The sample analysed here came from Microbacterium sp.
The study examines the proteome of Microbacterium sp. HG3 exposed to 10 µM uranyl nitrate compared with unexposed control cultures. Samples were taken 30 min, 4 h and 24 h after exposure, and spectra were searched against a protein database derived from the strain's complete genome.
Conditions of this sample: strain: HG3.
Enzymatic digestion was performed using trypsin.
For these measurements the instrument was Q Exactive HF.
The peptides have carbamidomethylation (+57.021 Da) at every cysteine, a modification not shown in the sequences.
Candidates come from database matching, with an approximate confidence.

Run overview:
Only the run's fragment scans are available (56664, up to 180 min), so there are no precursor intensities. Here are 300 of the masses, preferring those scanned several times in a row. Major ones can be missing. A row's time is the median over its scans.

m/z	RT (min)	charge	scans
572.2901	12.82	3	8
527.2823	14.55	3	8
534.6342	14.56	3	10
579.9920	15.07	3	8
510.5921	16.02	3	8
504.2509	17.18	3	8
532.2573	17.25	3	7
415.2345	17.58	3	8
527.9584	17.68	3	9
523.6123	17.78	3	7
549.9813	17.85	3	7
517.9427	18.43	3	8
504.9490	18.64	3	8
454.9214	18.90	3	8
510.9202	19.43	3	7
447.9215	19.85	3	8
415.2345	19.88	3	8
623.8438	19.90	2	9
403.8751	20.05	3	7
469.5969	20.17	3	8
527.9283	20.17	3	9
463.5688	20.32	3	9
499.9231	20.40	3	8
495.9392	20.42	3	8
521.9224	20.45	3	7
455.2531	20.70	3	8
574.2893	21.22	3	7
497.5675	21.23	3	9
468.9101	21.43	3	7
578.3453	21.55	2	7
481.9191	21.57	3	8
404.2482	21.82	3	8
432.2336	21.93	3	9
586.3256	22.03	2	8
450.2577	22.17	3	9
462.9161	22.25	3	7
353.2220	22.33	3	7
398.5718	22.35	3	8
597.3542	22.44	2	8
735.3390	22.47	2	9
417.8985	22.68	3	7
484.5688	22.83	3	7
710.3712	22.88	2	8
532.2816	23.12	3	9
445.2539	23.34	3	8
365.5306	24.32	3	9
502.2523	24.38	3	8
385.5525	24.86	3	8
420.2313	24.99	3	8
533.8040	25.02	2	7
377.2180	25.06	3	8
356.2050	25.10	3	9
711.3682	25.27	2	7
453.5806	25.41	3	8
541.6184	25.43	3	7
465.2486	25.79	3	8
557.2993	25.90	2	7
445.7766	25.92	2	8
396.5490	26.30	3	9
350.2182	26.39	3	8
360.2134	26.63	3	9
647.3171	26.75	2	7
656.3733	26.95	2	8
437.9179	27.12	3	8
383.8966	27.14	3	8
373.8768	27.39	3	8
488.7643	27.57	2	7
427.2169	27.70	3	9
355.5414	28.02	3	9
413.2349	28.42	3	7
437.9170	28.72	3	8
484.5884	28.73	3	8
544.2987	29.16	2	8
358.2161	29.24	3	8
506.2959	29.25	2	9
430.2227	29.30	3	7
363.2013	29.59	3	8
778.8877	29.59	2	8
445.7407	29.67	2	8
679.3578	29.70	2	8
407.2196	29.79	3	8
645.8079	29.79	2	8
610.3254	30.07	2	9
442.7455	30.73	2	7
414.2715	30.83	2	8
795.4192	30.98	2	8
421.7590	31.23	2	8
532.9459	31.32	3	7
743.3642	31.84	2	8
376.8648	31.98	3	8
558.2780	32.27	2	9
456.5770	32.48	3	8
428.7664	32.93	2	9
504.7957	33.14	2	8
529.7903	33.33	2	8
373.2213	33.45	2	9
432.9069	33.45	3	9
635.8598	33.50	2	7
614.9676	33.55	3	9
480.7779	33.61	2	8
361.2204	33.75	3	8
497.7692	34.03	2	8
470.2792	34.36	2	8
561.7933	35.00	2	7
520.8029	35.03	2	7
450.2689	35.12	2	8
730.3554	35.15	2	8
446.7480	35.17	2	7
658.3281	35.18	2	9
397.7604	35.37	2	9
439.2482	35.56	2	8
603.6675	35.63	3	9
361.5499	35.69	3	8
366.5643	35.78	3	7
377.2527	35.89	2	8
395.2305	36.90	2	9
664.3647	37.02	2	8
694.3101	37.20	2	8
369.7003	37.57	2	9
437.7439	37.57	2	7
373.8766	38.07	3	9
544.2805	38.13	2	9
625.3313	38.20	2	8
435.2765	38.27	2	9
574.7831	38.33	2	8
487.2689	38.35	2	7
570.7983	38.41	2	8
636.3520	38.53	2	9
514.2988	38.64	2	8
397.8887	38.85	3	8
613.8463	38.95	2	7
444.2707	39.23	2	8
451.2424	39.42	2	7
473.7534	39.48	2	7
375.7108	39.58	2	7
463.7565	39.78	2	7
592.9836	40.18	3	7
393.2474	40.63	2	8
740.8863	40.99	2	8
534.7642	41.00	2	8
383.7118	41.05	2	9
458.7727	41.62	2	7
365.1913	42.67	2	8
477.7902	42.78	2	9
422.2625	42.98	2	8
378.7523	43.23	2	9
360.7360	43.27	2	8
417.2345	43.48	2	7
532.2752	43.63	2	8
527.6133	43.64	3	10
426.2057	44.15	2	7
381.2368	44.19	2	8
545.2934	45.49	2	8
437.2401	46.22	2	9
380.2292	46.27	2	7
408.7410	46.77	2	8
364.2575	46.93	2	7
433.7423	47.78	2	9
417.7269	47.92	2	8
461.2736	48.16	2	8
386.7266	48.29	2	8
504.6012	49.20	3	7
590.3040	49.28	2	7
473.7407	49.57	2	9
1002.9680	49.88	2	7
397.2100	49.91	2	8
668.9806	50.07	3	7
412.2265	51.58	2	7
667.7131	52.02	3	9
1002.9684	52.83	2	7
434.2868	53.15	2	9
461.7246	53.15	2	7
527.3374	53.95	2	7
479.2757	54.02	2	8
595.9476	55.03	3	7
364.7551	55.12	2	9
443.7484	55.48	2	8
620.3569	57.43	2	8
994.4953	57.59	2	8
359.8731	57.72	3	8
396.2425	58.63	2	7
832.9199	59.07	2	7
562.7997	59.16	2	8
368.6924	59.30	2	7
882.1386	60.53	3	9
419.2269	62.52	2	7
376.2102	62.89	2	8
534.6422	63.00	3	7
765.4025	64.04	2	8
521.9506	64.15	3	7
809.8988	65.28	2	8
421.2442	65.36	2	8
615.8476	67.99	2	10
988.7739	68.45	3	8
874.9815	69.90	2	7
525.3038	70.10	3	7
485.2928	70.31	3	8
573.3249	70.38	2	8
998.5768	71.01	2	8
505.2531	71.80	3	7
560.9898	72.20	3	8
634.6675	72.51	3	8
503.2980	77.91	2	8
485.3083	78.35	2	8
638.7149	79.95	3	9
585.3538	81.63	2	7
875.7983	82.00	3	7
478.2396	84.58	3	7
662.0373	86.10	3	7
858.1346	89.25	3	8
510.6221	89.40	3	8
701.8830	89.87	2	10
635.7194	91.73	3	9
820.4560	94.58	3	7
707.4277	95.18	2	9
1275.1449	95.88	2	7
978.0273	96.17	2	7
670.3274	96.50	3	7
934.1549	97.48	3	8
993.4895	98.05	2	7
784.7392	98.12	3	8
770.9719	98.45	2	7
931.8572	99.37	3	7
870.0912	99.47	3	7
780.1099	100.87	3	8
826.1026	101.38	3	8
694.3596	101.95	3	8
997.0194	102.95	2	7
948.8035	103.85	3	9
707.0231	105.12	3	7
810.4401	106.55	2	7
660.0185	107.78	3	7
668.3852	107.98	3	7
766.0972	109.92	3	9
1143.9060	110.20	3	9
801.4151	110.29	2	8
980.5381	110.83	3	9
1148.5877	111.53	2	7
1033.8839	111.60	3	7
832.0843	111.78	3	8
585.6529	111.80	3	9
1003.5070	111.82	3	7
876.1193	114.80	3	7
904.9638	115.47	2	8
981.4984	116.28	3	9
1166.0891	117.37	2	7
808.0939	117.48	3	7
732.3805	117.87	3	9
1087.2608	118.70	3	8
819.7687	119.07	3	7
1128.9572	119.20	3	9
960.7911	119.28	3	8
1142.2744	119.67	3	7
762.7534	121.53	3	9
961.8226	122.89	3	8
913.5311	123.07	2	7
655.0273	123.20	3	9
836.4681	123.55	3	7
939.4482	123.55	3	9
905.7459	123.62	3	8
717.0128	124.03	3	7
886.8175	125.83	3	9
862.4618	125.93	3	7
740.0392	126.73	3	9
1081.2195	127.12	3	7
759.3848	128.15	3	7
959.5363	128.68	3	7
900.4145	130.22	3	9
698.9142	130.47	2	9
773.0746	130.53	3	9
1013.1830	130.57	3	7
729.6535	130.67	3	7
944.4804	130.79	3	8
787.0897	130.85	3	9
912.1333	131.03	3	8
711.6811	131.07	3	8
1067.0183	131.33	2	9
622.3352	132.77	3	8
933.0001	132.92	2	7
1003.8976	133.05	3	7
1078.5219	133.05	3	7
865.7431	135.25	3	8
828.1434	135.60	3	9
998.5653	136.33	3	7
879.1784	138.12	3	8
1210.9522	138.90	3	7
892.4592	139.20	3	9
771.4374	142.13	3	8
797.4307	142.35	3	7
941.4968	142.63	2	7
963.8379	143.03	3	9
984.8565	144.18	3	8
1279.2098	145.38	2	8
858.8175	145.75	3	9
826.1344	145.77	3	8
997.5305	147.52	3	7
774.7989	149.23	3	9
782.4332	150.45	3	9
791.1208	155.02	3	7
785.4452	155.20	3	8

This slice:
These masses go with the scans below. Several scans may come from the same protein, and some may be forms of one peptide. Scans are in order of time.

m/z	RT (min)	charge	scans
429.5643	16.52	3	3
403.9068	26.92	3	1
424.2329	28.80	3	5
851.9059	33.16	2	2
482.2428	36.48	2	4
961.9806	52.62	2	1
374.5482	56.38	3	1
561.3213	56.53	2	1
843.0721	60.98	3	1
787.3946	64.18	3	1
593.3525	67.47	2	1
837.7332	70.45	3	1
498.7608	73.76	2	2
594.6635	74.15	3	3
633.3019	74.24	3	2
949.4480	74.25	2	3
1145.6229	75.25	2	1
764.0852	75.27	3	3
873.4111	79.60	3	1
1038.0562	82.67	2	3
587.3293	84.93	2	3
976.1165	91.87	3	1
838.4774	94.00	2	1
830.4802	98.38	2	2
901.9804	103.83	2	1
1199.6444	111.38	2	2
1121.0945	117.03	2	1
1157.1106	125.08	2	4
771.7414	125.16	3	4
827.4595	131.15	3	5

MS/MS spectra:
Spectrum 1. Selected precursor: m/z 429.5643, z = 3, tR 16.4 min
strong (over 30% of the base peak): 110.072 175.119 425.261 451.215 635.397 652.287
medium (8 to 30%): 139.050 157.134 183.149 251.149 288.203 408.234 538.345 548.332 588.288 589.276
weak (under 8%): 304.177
Annotated peaks: {"y1 +R": 175.119, "y2 +I": 288.203, "y3 +H": 425.261, "y4 +I": 538.345, "y5 +P": 635.397, "b2 +RF": 304.177, "b3 +M[+15.9949]": 451.215, "b5 +SN": 652.287, "y3-NH3": 408.234, "b5-CH4SO": 588.288, "int. IH": 251.149, "immonium H": 110.072}
Candidate peptides:
#1 RFM[+15.9949]SNPIHIR, probability 0.99

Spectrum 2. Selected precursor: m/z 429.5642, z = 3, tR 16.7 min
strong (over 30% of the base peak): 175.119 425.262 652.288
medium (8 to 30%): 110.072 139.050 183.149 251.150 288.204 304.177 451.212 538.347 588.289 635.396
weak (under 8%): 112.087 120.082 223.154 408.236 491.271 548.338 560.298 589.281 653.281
The same precursor as scan 1 and at about the same time. Shared peaks include scan 1's b2, b3, b5, y1, y2, y3, y4 and y5.
Annotated peaks: {"y1 +R": 175.119, "y2 +I": 288.204, "y3 +H": 425.262, "y4 +I": 538.347, "y5 +P": 635.396, "b2 +RF": 304.177, "b3 +M[+15.9949]": 451.212, "b5 +SN": 652.288, "y3-NH3": 408.236, "b5-CH4SO": 588.289, "int. IH-CO": 223.154, "int. IH": 251.150, "immonium H": 110.072, "immonium R-NH3": 112.087, "immonium F": 120.082}
Candidate peptides:
#1 RFM[+15.9949]SNPIHIR, probability 0.99

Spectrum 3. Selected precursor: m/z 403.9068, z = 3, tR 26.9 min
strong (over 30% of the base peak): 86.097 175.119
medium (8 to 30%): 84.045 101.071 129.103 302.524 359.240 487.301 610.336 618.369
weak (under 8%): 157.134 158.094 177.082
Annotated peaks: {"y1 +R": 175.119, "y3 +AL": 359.240, "y4 +Q": 487.301, "b6": 610.336, "y1-NH3": 158.094, "a2": 101.071, "immonium E-H2O": 84.045, "immonium L/I": 86.097}
Candidate peptides:
#1 AGVRPEIQALR, probability 0.90

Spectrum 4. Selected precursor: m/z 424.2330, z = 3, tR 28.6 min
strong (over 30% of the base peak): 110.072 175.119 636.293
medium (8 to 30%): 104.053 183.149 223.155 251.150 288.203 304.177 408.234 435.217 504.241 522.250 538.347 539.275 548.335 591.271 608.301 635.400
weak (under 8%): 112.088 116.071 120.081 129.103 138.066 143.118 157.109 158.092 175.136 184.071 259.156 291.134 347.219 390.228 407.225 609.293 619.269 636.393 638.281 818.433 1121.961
Against scan 2, the neutral mass is about 15.99 Da lighter. The peaks in common include that scan's b2, y1, y2, y4 and y5. Moved by the same mass: that scan's b3 to 435.217, b5 to 636.293.
Annotated peaks: {"y1 +R": 175.119, "y2 +I": 288.203, "y4 +IH": 538.347, "y5 +P": 635.400, "b2 +RF": 304.177, "b3 +M": 435.217, "b4 +S": 522.250, "b5 +N": 636.293, "y1-H2O": 157.109, "y1-NH3": 158.092, "y3-NH3": 408.234, "b4-H2O": 504.241, "b5-NH3": 619.269, "a3": 407.225, "a5": 608.301, "int. IH-CO": 223.155, "int. IH": 251.150, "immonium M": 104.053, "immonium H": 110.072, "immonium R-NH3": 112.088, "immonium F": 120.081}
Candidate peptides:
#1 RFMSNPIHIR, probability 0.99

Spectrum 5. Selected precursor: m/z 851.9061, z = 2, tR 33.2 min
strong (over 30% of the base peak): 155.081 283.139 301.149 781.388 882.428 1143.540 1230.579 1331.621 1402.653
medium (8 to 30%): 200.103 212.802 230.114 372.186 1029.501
Annotated peaks: {"y7": 781.388, "y8 +T": 882.428, "y9 +F": 1029.501, "y10 +N": 1143.540, "y11 +S": 1230.579, "y12 +T": 1331.621, "y13 +A": 1402.653, "b3 +ATQ": 301.149, "b4 +A": 372.186, "b2-H2O": 155.081, "b3-H2O": 283.139, "int. QA": 200.103, "int. TQ": 230.114}
Candidate peptides:
#1 ATQATSNFTFNNSTAK, probability 0.90

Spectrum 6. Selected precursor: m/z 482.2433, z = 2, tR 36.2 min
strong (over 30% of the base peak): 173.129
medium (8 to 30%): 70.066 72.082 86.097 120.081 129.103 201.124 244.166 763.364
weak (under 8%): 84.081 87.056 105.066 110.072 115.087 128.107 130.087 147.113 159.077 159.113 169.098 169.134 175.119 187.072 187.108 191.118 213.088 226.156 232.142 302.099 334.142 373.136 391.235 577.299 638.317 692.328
Annotated peaks: {"y1 +K": 147.113, "y2 +P": 244.166, "y3 +F": 391.235, "y5 +GE": 577.299, "y6 +D": 692.328, "y7 +A": 763.364, "b2 +SI": 201.124, "y1-H2O": 129.103, "y1-NH3": 130.087, "y2-H2O": 226.156, "a2": 173.129, "int. AD-CO": 159.077, "int. AD": 187.072, "int. DGE": 302.099, "int. GEF": 334.142, "int. ADGE": 373.136, "immonium P": 70.066, "immonium K-NH3": 84.081, "immonium L/I": 86.097, "immonium F": 120.081}
Candidate peptides:
#1 SIADGEFPK, probability 0.99

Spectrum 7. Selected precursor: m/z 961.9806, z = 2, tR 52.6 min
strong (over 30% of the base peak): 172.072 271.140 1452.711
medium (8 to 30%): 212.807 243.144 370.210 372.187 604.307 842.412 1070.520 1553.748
Annotated peaks: {"y6": 604.307, "y8 +TH": 842.412, "y10 +LD": 1070.520, "y14": 1452.711, "y15 +T": 1553.748, "b2 +GN": 172.072, "b3 +V": 271.140, "b4 +V": 370.210, "a3": 243.144}
Candidate peptides:
#1 GNVVTPADVLDTHGSDAVR, probability 0.90

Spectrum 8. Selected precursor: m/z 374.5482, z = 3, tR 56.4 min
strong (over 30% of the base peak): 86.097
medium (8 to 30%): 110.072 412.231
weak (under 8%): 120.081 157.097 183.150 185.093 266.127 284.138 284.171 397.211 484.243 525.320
Annotated peaks: {"y2 +HK": 284.171, "y4 +AG": 412.231, "y5 +L": 525.320, "b2 +SP": 185.093, "b5 +IDA": 484.243, "a2": 157.097, "int. AGH": 266.127, "int. PIDA": 397.211, "immonium L/I": 86.097, "immonium H": 110.072}
Candidate peptides:
#1 SPIDALLAGHK, probability 0.99

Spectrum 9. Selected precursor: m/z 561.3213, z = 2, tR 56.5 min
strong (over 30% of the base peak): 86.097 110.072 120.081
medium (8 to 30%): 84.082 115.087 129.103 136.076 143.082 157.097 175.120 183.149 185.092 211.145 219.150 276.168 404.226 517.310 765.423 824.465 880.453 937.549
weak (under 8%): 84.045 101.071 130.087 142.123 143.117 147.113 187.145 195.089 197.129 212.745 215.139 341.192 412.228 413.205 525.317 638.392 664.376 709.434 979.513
Same neutral mass as scan 8, at another charge and at about the same time. Recurring here: that scan's b2, y4 and y5.
Annotated peaks: {"y1 +K": 147.113, "y3 +GH": 341.192, "y4 +A": 412.228, "y5 +L": 525.317, "y6 +L": 638.392, "y7 +A": 709.434, "y8 +D": 824.465, "y9 +I": 937.549, "b2 +SP": 185.092, "b4 +ID": 413.205, "y1-H2O": 129.103, "y1-NH3": 130.087, "y8-NH3++": 404.226, "a2": 157.097, "int. PI-CO": 183.149, "int. GH": 195.089, "int. PI": 211.145, "immonium K-NH3": 84.082, "immonium L/I": 86.097, "immonium H": 110.072}
Candidate peptides:
#1 SPIDALLAGHK, probability 0.99

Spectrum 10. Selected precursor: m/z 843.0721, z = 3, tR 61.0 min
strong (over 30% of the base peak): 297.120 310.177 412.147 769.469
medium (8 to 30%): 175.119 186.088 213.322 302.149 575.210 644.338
Annotated peaks: {"y2 +YK": 310.177, "b3 +[-17.0265]-QGQ": 297.120, "b4 +D": 412.147, "b5 +Y": 575.210, "y6-NH3": 769.469, "int. GQ": 186.088}
Candidate peptides:
#1 [-17.0265]-QGQDYYLKPM[+15.9949]NCPM[+15.9949]HILIYK, probability 0.60

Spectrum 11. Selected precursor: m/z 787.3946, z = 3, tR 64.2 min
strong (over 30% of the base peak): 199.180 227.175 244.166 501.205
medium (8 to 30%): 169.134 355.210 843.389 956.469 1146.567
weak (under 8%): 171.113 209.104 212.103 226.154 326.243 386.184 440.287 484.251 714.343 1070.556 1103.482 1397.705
Annotated peaks: {"y2 +PK": 244.166, "y4 +PV": 440.287, "y10": 1146.567, "b2 +II": 227.175, "b3 +V": 326.243, "y2-H2O": 226.154, "a2": 199.180, "int. VA": 171.113, "int. HA": 209.104}
Candidate peptides:
#1 IIVAEDHADHIDLNFGCPVPK, probability 0.90

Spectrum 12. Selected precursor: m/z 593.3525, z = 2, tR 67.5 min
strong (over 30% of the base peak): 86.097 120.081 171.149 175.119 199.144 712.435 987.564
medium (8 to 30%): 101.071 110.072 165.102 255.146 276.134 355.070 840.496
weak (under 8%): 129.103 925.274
Annotated peaks: {"y1 +R": 175.119, "y6": 712.435, "y7 +Q": 840.496, "y8 +F": 987.564, "b2 +VV": 199.144, "a2": 171.149, "int. FQ": 276.134, "immonium L/I": 86.097, "immonium Q": 101.071, "immonium F": 120.081}
Candidate peptides:
#1 VVFQPELVVR, probability 0.90

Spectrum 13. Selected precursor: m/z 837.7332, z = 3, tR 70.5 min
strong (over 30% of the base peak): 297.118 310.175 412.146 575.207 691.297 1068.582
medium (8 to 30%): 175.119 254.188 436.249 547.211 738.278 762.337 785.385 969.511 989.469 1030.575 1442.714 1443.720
Annotated peaks: {"y2 +YK": 310.175, "y8": 1030.575, "b3 +[-17.0265]-QGQ": 297.118, "b4 +D": 412.146, "b5 +Y": 575.207, "b6 +Y": 738.278, "a5": 547.211}
Candidate peptides:
#1 [-17.0265]-QGQDYYLKPMNCPM[+15.9949]HILIYK, probability 0.90
Likely interfering peptide: RGDLNSAAIAVPAIATGGIAGGDDATR/3 at m/z 837.44, with y1 175.119, y7 691.297, y8 762.337, b8 785.385, b10 969.511, y11 989.469, b11 1068.582, y16 1442.714

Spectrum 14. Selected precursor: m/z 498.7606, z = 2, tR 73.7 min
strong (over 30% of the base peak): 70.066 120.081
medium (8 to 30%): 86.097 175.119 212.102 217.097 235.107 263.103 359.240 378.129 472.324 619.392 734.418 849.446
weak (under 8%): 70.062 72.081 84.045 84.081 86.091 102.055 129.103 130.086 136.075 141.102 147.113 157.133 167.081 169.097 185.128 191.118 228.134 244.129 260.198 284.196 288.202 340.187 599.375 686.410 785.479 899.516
Annotated peaks: {"y1 +R": 175.119, "y2 +L": 288.202, "y3 +A": 359.240, "y4 +I": 472.324, "y5 +F": 619.392, "y6 +D": 734.418, "y7 +D": 849.446, "b2 +FD": 263.103, "b3 +D": 378.129, "a2": 235.107, "int. IA-CO": 157.133, "int. IA": 185.128, "immonium L/I": 86.097, "immonium F": 120.081}
Candidate peptides:
#1 FDDFIALR, probability 0.90
#2 FDDFLALR, probability 0.05
The sequence fits with Ile and with Leu.

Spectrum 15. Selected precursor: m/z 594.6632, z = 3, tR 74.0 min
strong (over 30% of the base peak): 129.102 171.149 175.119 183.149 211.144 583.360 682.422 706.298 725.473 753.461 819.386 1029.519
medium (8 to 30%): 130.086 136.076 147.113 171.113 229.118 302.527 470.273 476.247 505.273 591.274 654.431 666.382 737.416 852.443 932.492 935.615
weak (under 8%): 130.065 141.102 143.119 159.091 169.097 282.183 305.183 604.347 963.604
Annotated peaks: {"y1 +R": 175.119, "y4 +ETA": 476.247, "y5 +D": 591.274, "y6 +D": 706.298, "y7 +I": 819.386, "y9 +PL": 1029.519, "b4": 470.273, "b5 +L": 583.360, "b6 +V": 682.422, "b7 +A": 753.461, "b9 +PL": 963.604, "a6": 654.431, "int. AP-CO": 141.102, "int. VA-CO": 143.119, "int. AP": 169.097, "int. VA": 171.113, "int. PL-CO": 183.149, "int. PL": 211.144, "int. ID": 229.118, "int. APL": 282.183}
Candidate peptides:
#1 RLAELVAPLIDDETAR, probability 0.99

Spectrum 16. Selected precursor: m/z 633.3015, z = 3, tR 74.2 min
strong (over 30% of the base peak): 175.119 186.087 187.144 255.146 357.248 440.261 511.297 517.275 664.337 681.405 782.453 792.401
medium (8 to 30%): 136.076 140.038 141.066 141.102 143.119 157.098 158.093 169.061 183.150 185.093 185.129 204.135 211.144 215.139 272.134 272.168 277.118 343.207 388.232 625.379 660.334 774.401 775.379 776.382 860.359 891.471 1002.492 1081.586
Annotated peaks: {"y1 +R": 175.119, "y3 +VN": 388.232, "y4 +E": 517.275, "y5 +F": 664.337, "y6 +Q": 792.401, "y7 +V": 891.471, "b2 +AN": 186.087, "b8": 860.359, "y2-NH3": 272.134, "y6-H2O": 774.401, "y6-NH3": 775.379, "b2-NH3": 169.061, "a2": 158.093}
Candidate peptides:
#1 ANVNMSDQFVQFEVNR, probability 0.99
Likely interfering peptide: DNKPLGTFELTGIAPAPR/3 at m/z 633.01, with y3 343.207, y4 440.261, y5 511.297, y7 681.405, y8 782.453, b9 1002.492

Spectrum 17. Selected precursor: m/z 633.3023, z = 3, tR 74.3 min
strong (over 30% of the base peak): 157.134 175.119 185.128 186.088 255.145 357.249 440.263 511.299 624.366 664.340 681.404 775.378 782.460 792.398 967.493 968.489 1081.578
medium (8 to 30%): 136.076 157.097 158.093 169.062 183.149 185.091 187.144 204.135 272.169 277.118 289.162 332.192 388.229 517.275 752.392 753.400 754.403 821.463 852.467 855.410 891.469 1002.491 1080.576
The same precursor as scan 16 and at about the same time. Shared peaks include scan 16's b2, y1, y3, y4, y5, y6 and y7.
Annotated peaks: {"y1 +R": 175.119, "y2 +N": 289.162, "y3 +V": 388.229, "y4 +E": 517.275, "y5 +F": 664.340, "y6 +Q": 792.398, "y7 +V": 891.469, "b2 +AN": 186.088, "y6-NH3": 775.378, "b2-NH3": 169.062, "a2": 158.093}
Candidate peptides:
#1 ANVNMSDQFVQFEVNR, probability 0.99
Likely interfering peptide: DNKPLGTFELTGIAPAPR/3 at m/z 633.01, with y4 440.263, y5 511.299, y7 681.404, b9 1002.491

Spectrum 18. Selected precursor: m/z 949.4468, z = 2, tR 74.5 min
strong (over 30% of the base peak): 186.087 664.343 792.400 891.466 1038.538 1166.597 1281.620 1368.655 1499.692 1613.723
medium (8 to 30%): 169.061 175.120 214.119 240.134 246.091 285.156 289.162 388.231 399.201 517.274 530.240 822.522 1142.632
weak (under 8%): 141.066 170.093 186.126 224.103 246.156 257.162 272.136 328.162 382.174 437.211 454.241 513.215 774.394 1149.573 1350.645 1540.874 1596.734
Same neutral mass as scan 16, at another charge and at about the same time. Recurring here: scan 16's b2, y1, y3, y4, y5, y6 and y7.
Annotated peaks: {"y1 +R": 175.120, "y2 +N": 289.162, "y3 +V": 388.231, "y4 +E": 517.274, "y5 +F": 664.343, "y6 +Q": 792.400, "y7 +V": 891.466, "y8 +F": 1038.538, "y9 +Q": 1166.597, "y10 +D": 1281.620, "y11 +S": 1368.655, "y12 +M": 1499.692, "b2 +AN": 186.087, "b3 +V": 285.156, "b4 +N": 399.201, "b5 +M": 530.240, "y2-NH3": 272.136, "y6-H2O": 774.394, "y9-NH3": 1149.573, "y11-H2O": 1350.645, "b2-NH3": 169.061, "b4-NH3": 382.174, "b5-NH3": 513.215, "a3": 257.162, "int. NV": 214.119, "int. NM": 246.091, "int. NVN": 328.162}
Candidate peptides:
#1 ANVNMSDQFVQFEVNR, probability 0.99

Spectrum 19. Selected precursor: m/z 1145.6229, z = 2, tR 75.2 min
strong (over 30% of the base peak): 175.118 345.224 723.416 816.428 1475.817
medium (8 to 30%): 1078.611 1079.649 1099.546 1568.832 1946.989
Annotated peaks: {"y1 +R": 175.118, "y3 +VA": 345.224, "y7": 816.428, "y10 +PAD": 1099.546, "b7": 723.416, "b10 +LLE": 1078.611}
Candidate peptides:
#1 VLAARPDLLELPADEQVDVAR, probability 0.90

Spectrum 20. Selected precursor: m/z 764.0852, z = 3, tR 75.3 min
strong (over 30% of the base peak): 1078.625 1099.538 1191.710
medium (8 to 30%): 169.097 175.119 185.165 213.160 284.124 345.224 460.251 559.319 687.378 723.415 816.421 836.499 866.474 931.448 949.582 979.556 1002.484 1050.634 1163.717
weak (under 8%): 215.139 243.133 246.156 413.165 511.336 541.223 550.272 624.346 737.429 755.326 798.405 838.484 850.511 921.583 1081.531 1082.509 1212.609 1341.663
Same neutral mass as scan 19, at another charge and at about the same time. Recurring here: scan 19's b7, b10, y1, y3, y7 and y10.
Annotated peaks: {"y1 +R": 175.119, "y2 +A": 246.156, "y3 +V": 345.224, "y4 +D": 460.251, "y5 +V": 559.319, "y6 +Q": 687.378, "y7 +E": 816.421, "y8 +D": 931.448, "y9 +A": 1002.484, "y10 +P": 1099.538, "y10++": 550.272, "y12 +EL": 1341.663, "b2 +VL": 213.160, "b5 +AAR": 511.336, "b7 +PD": 723.415, "b8 +L": 836.499, "b9 +L": 949.582, "b10 +E": 1078.625, "b11 +L": 1191.710, "b16++": 866.474, "y7-H2O": 798.405, "y10-H2O": 1081.531, "y10-NH3": 1082.509, "a2": 185.165, "a9": 921.583, "a10": 1050.634, "a11": 1163.717, "int. PA": 169.097, "int. LE-CO": 215.139, "int. LE": 243.133, "int. PAD": 284.124, "int. PADE": 413.165, "int. PADEQ": 541.223}
Candidate peptides:
#1 VLAARPDLLELPADEQVDVAR, probability 0.99

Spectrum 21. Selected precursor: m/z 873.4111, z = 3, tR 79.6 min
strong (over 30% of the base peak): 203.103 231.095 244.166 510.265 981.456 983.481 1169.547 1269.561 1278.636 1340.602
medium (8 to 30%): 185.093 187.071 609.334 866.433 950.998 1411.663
Annotated peaks: {"y4": 510.265, "y5 +V": 609.334, "y7 +EQ": 866.433, "y8 +D": 981.456, "y11 +PSI": 1278.636, "b2 +TE": 231.095, "b10": 1269.561, "b11 +A": 1340.602, "a2": 203.103, "int. PS": 185.093}
Candidate peptides:
#1 TEFCFLDRAEAPSIDEQVTAYR, probability 0.90

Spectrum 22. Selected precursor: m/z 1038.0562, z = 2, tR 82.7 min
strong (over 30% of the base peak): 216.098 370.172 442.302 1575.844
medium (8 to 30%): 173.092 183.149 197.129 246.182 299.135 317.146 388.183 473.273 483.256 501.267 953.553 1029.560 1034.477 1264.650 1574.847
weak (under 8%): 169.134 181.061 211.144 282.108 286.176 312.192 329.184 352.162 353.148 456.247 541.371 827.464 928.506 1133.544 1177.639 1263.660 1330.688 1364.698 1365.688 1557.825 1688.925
Annotated peaks: {"y2 +VK": 246.182, "y4 +PV": 442.302, "y5 +V": 541.371, "y8 +GND": 827.464, "y9 +T": 928.506, "y10 +T": 1029.560, "y12 +SF": 1263.660, "y13 +T": 1364.698, "y15 +PL": 1574.847, "b2 +SQ": 216.098, "b3 +T": 317.146, "b4 +A": 388.183, "b5 +L": 501.267, "y15-NH3": 1557.825, "b3-H2O": 299.135, "b4-H2O": 370.172, "b5-H2O": 483.256, "a5": 473.273, "int. VP-CO": 169.134, "int. TA": 173.092, "int. LP-CO": 183.149, "int. VP": 197.129, "int. LP": 211.144, "int. TAL": 286.176, "int. PLT": 312.192}
Candidate peptides:
#1 SQTALPLTSFTTGNDVPVVK, probability 0.99

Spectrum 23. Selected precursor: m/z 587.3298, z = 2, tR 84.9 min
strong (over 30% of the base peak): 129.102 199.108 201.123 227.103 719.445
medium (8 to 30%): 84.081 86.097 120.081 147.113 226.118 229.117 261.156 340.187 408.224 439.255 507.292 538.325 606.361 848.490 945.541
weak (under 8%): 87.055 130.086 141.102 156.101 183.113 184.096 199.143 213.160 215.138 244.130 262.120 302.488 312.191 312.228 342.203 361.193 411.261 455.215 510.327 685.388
Annotated peaks: {"y1 +K": 147.113, "y2 +N": 261.156, "y3 +F": 408.224, "y4 +V": 507.292, "y5 +V": 606.361, "y6 +I": 719.445, "y7 +E": 848.490, "y8 +P": 945.541, "b2 +DL": 229.117, "b4 +PE": 455.215, "y1-H2O": 129.102, "y1-NH3": 130.086, "y2-NH3": 244.130, "a2": 201.123, "int. PE-CO": 199.108, "int. VV": 199.143, "int. IV": 213.160, "int. PE": 227.103, "int. FN": 262.120, "int. IVV": 312.228, "int. LPE": 340.187, "int. EIV": 342.203, "int. PEIV": 439.255, "int. PEIVV": 538.325, "int. PEIVVF": 685.388, "immonium K-NH3": 84.081, "immonium L/I": 86.097, "immonium N": 87.055, "immonium F": 120.081}
Candidate peptides:
#1 DLPEIVVFNK, probability 0.99

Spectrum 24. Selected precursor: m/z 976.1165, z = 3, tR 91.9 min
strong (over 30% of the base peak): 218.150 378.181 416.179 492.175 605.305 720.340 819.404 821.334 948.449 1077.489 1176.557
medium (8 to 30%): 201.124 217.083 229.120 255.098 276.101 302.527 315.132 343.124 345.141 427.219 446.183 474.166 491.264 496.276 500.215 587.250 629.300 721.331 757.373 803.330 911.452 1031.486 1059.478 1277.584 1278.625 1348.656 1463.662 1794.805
Annotated peaks: no ion series assigned
Candidate peptides: unidentified
Seems to contain ions of: SESGMITDPITTTQDATVEEVDNLCAK/3 at m/z 975.78, with b2 217.083, y2 218.150, y3 378.181, y4 491.264, b5 492.175, y5 605.305, y7 819.404, b8 821.334, y8 948.449, y9 1077.489, y10 1176.557, y13 1463.662

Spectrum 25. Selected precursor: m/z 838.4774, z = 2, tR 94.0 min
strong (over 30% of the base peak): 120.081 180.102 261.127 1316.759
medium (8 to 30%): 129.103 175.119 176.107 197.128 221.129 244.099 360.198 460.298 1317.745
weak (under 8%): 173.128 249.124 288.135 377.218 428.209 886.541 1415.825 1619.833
Annotated peaks: {"y8": 886.541, "y12": 1316.759, "y13 +V": 1415.825, "b2 +IM[+15.9949]": 261.127, "b3 +V": 360.198, "y1-H2O": 129.103, "b2-CH4SO": 197.128, "immonium F": 120.081}
Candidate peptides:
#1 IM[+15.9949]VPSFVNQGIITLK, probability 0.60

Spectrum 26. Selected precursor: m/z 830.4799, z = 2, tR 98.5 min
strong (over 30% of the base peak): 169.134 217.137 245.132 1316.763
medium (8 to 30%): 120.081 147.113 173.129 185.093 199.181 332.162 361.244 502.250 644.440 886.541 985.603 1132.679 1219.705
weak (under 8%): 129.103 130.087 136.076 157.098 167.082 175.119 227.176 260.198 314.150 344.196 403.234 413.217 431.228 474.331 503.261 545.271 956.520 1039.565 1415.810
Annotated peaks: {"y1 +K": 147.113, "y2 +L": 260.198, "y3 +T": 361.244, "y4 +I": 474.331, "y6 +GI": 644.440, "y8 +NQ": 886.541, "y9 +V": 985.603, "y10 +F": 1132.679, "y11 +S": 1219.705, "y12 +P": 1316.763, "y13 +V": 1415.810, "b2 +IM": 245.132, "b3 +V": 344.196, "y1-H2O": 129.103, "y1-NH3": 130.087, "a2": 217.137, "int. PS-CO": 157.098, "int. PS-H2O": 167.082, "int. PS": 185.093, "int. II-CO": 199.181, "int. II": 227.176, "int. PSF-H2O": 314.150, "int. PSF": 332.162, "int. NQGI": 413.217, "int. VPSF": 431.228, "int. PSFVN": 545.271, "immonium F": 120.081}
Candidate peptides:
#1 IMVPSFVNQGIITLK, probability 0.99

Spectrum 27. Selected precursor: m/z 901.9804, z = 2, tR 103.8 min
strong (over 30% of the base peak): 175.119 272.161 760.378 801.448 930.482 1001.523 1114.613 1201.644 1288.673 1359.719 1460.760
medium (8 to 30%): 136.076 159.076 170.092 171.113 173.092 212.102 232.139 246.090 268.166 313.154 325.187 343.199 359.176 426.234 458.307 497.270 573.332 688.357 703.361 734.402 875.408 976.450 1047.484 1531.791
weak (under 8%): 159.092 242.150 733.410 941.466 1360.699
Annotated peaks: {"y1 +R": 175.119, "y2 +G": 232.139, "y4 +LL": 458.307, "y5 +D": 573.332, "y6 +D": 688.357, "y7 +I": 801.448, "y8 +E": 930.482, "y9 +A": 1001.523, "y10 +L": 1114.613, "y11 +S": 1201.644, "y12 +S": 1288.673, "y13 +A": 1359.719, "y14 +T": 1460.760, "y15 +A": 1531.791, "b2 +TG": 159.076, "b3 +L": 272.161, "b4 +A": 343.199, "b4-H2O": 325.187, "b5-H2O": 426.234, "b6-H2O": 497.270, "int. GL": 171.113, "int. AT": 173.092, "int. GLA": 242.150}
Candidate peptides:
#1 TGLATASSLAEIDDLLGR, probability 0.99

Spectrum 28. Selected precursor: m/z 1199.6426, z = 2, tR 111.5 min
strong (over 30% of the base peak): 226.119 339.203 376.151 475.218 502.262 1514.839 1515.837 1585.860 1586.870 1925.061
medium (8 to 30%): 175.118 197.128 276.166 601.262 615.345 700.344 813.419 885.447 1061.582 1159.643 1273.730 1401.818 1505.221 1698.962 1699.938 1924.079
Annotated peaks: {"y1 +R": 175.118, "y2 +T": 276.166, "y4 +PE": 502.262, "y5 +L": 615.345, "y10": 1159.643, "y15": 1514.839, "y16 +A": 1585.860, "y17 +I": 1698.962, "y19 +PQ": 1924.079, "b2 +VP": 197.128, "b4 +YD": 475.218, "b7 +PQI": 813.419, "int. PQ": 226.119, "int. PQI": 339.203, "int. PYD": 376.151, "int. PYDPQ": 601.262, "y15 M+1": 1515.837}
Candidate peptides:
#1 VPYDPQIAGGGAIVFANLLPETR, probability 0.90

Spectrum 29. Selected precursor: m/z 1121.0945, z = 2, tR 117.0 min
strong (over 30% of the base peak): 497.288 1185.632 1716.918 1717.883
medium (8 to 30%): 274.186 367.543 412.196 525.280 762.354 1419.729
Annotated peaks: {"y10": 1185.632, "y12 +SF": 1419.729, "y15 +PSL": 1716.918, "b5": 525.280, "a5": 497.288, "int. PAGW": 412.196}
Candidate peptides:
#1 LPAGWPSLSFPLQWQGSTLR, probability 0.60

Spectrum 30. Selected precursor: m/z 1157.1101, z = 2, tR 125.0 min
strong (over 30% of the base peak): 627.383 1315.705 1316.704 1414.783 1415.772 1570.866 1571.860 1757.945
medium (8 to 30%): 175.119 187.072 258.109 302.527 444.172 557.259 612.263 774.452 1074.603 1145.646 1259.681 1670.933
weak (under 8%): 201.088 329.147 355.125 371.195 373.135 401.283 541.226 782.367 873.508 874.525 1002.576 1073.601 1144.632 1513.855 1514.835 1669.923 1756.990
Annotated peaks: {"y1 +R": 175.119, "y3 +LL": 401.283, "y5 +PE": 627.383, "y6 +F": 774.452, "y7 +V": 873.508, "y8 +E": 1002.576, "y9 +A": 1073.601, "y10 +A": 1144.632, "y12 +GN": 1315.705, "y13 +V": 1414.783, "y14 +V": 1513.855, "y15 +G": 1570.866, "y16 +V": 1669.923, "y17 +S": 1756.990, "b2 +DA": 187.072, "b4 +GE": 373.135, "b5 +A": 444.172, "b6 +L": 557.259, "b4-H2O": 355.125, "b9-H2O": 782.367, "int. EA": 201.088, "int. AGE": 258.109, "int. AGEA": 329.147, "int. GEAL": 371.195}
Candidate peptides:
#1 DAGEALSVGVVGNAAEVFPELLR, probability 0.99

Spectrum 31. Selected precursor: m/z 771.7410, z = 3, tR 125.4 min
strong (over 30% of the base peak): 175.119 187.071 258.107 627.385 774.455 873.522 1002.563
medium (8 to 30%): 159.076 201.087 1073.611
Same neutral mass as scan 30, at another charge and at about the same time. Shared peaks include that scan's b2, y1, y5, y6, y7, y8 and y9.
Annotated peaks: {"y1 +R": 175.119, "y5": 627.385, "y6 +F": 774.455, "y7 +V": 873.522, "y8 +E": 1002.563, "y9 +A": 1073.611, "b2 +DA": 187.071, "a2": 159.076, "int. EA": 201.087, "int. AGE": 258.107}
Candidate peptides:
#1 DAGEALSVGVVGNAAEVFPELLR, probability 0.90

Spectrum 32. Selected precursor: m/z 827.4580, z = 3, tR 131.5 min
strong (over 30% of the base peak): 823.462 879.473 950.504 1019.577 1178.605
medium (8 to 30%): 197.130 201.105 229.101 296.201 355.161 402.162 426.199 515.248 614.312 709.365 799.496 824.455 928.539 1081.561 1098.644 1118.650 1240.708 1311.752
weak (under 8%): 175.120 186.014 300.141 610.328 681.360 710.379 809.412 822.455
Annotated peaks: {"y1 +R": 175.120, "y6": 709.365, "y7 +I": 822.455, "y8 +G": 879.473, "y9 +A": 950.504, "y10 +M": 1081.561, "y11 +P": 1178.605, "b8": 823.462, "b10 +PV": 1019.577, "b11 +V": 1118.650, "int. VP": 197.130, "int. PM-CO": 201.105, "int. PM": 229.101, "int. VPV": 296.201, "int. APM": 300.141}
Candidate peptides:
#1 IGPIDLDVPVVLAPMAGITNTAFR, probability 0.90

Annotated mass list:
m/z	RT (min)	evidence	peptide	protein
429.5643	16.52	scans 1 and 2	RFM[+15.9949]SNPIHIR	-
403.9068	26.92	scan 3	AGVRPEIQALR	-
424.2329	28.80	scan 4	RFMSNPIHIR	-
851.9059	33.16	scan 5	ATQATSNFTFNNSTAK	-
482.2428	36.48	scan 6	SIADGEFPK	-
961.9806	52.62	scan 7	GNVVTPADVLDTHGSDAVR	-
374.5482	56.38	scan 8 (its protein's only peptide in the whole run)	SPIDALLAGHK	Transcriptional regulator (A0A4Y4B345) (rests on one peptide)
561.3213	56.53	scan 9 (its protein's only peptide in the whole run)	SPIDALLAGHK	Transcriptional regulator (A0A4Y4B345) (rests on one peptide)
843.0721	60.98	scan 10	[-17.0265]-QGQDYYLKPM[+15.9949]NCPM[+15.9949]HILIYK (uncertain)	-
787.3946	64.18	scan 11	IIVAEDHADHIDLNFGCPVPK	tRNA-dihydrouridine synthase (A0A4Y4B6H6)
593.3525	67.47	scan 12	VVFQPELVVR	-
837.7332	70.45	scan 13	[-17.0265]-QGQDYYLKPMNCPM[+15.9949]HILIYK	-
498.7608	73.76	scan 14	FDDFIALR	-
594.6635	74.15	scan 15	RLAELVAPLIDDETAR	-
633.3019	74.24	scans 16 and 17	ANVNMSDQFVQFEVNR	-
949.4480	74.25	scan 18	ANVNMSDQFVQFEVNR	-
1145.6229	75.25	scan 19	VLAARPDLLELPADEQVDVAR	-
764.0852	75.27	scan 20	VLAARPDLLELPADEQVDVAR	-
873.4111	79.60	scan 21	TEFCFLDRAEAPSIDEQVTAYR	-
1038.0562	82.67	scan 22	SQTALPLTSFTTGNDVPVVK	-
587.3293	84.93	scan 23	DLPEIVVFNK	hflX
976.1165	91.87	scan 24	no label	-
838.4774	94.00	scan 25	IM[+15.9949]VPSFVNQGIITLK (uncertain)	-
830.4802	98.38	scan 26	IMVPSFVNQGIITLK	-
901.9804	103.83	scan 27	TGLATASSLAEIDDLLGR	a variant or close relative of tRNA-dihydrouridine synthase (A0A4Y4B6H6)
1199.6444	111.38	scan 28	VPYDPQIAGGGAIVFANLLPETR	-
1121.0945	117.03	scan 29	LPAGWPSLSFPLQWQGSTLR (uncertain)	-
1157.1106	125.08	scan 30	DAGEALSVGVVGNAAEVFPELLR	-
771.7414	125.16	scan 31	DAGEALSVGVVGNAAEVFPELLR	-
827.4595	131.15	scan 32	IGPIDLDVPVVLAPMAGITNTAFR	tRNA-dihydrouridine synthase (A0A4Y4B6H6)

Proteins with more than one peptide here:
- Scans 11, 27 and 32: 3 peptides of tRNA-dihydrouridine synthase (MLI01_09050, A0A4Y4B6H6, Microbacterium maritypicum) or of its close relatives.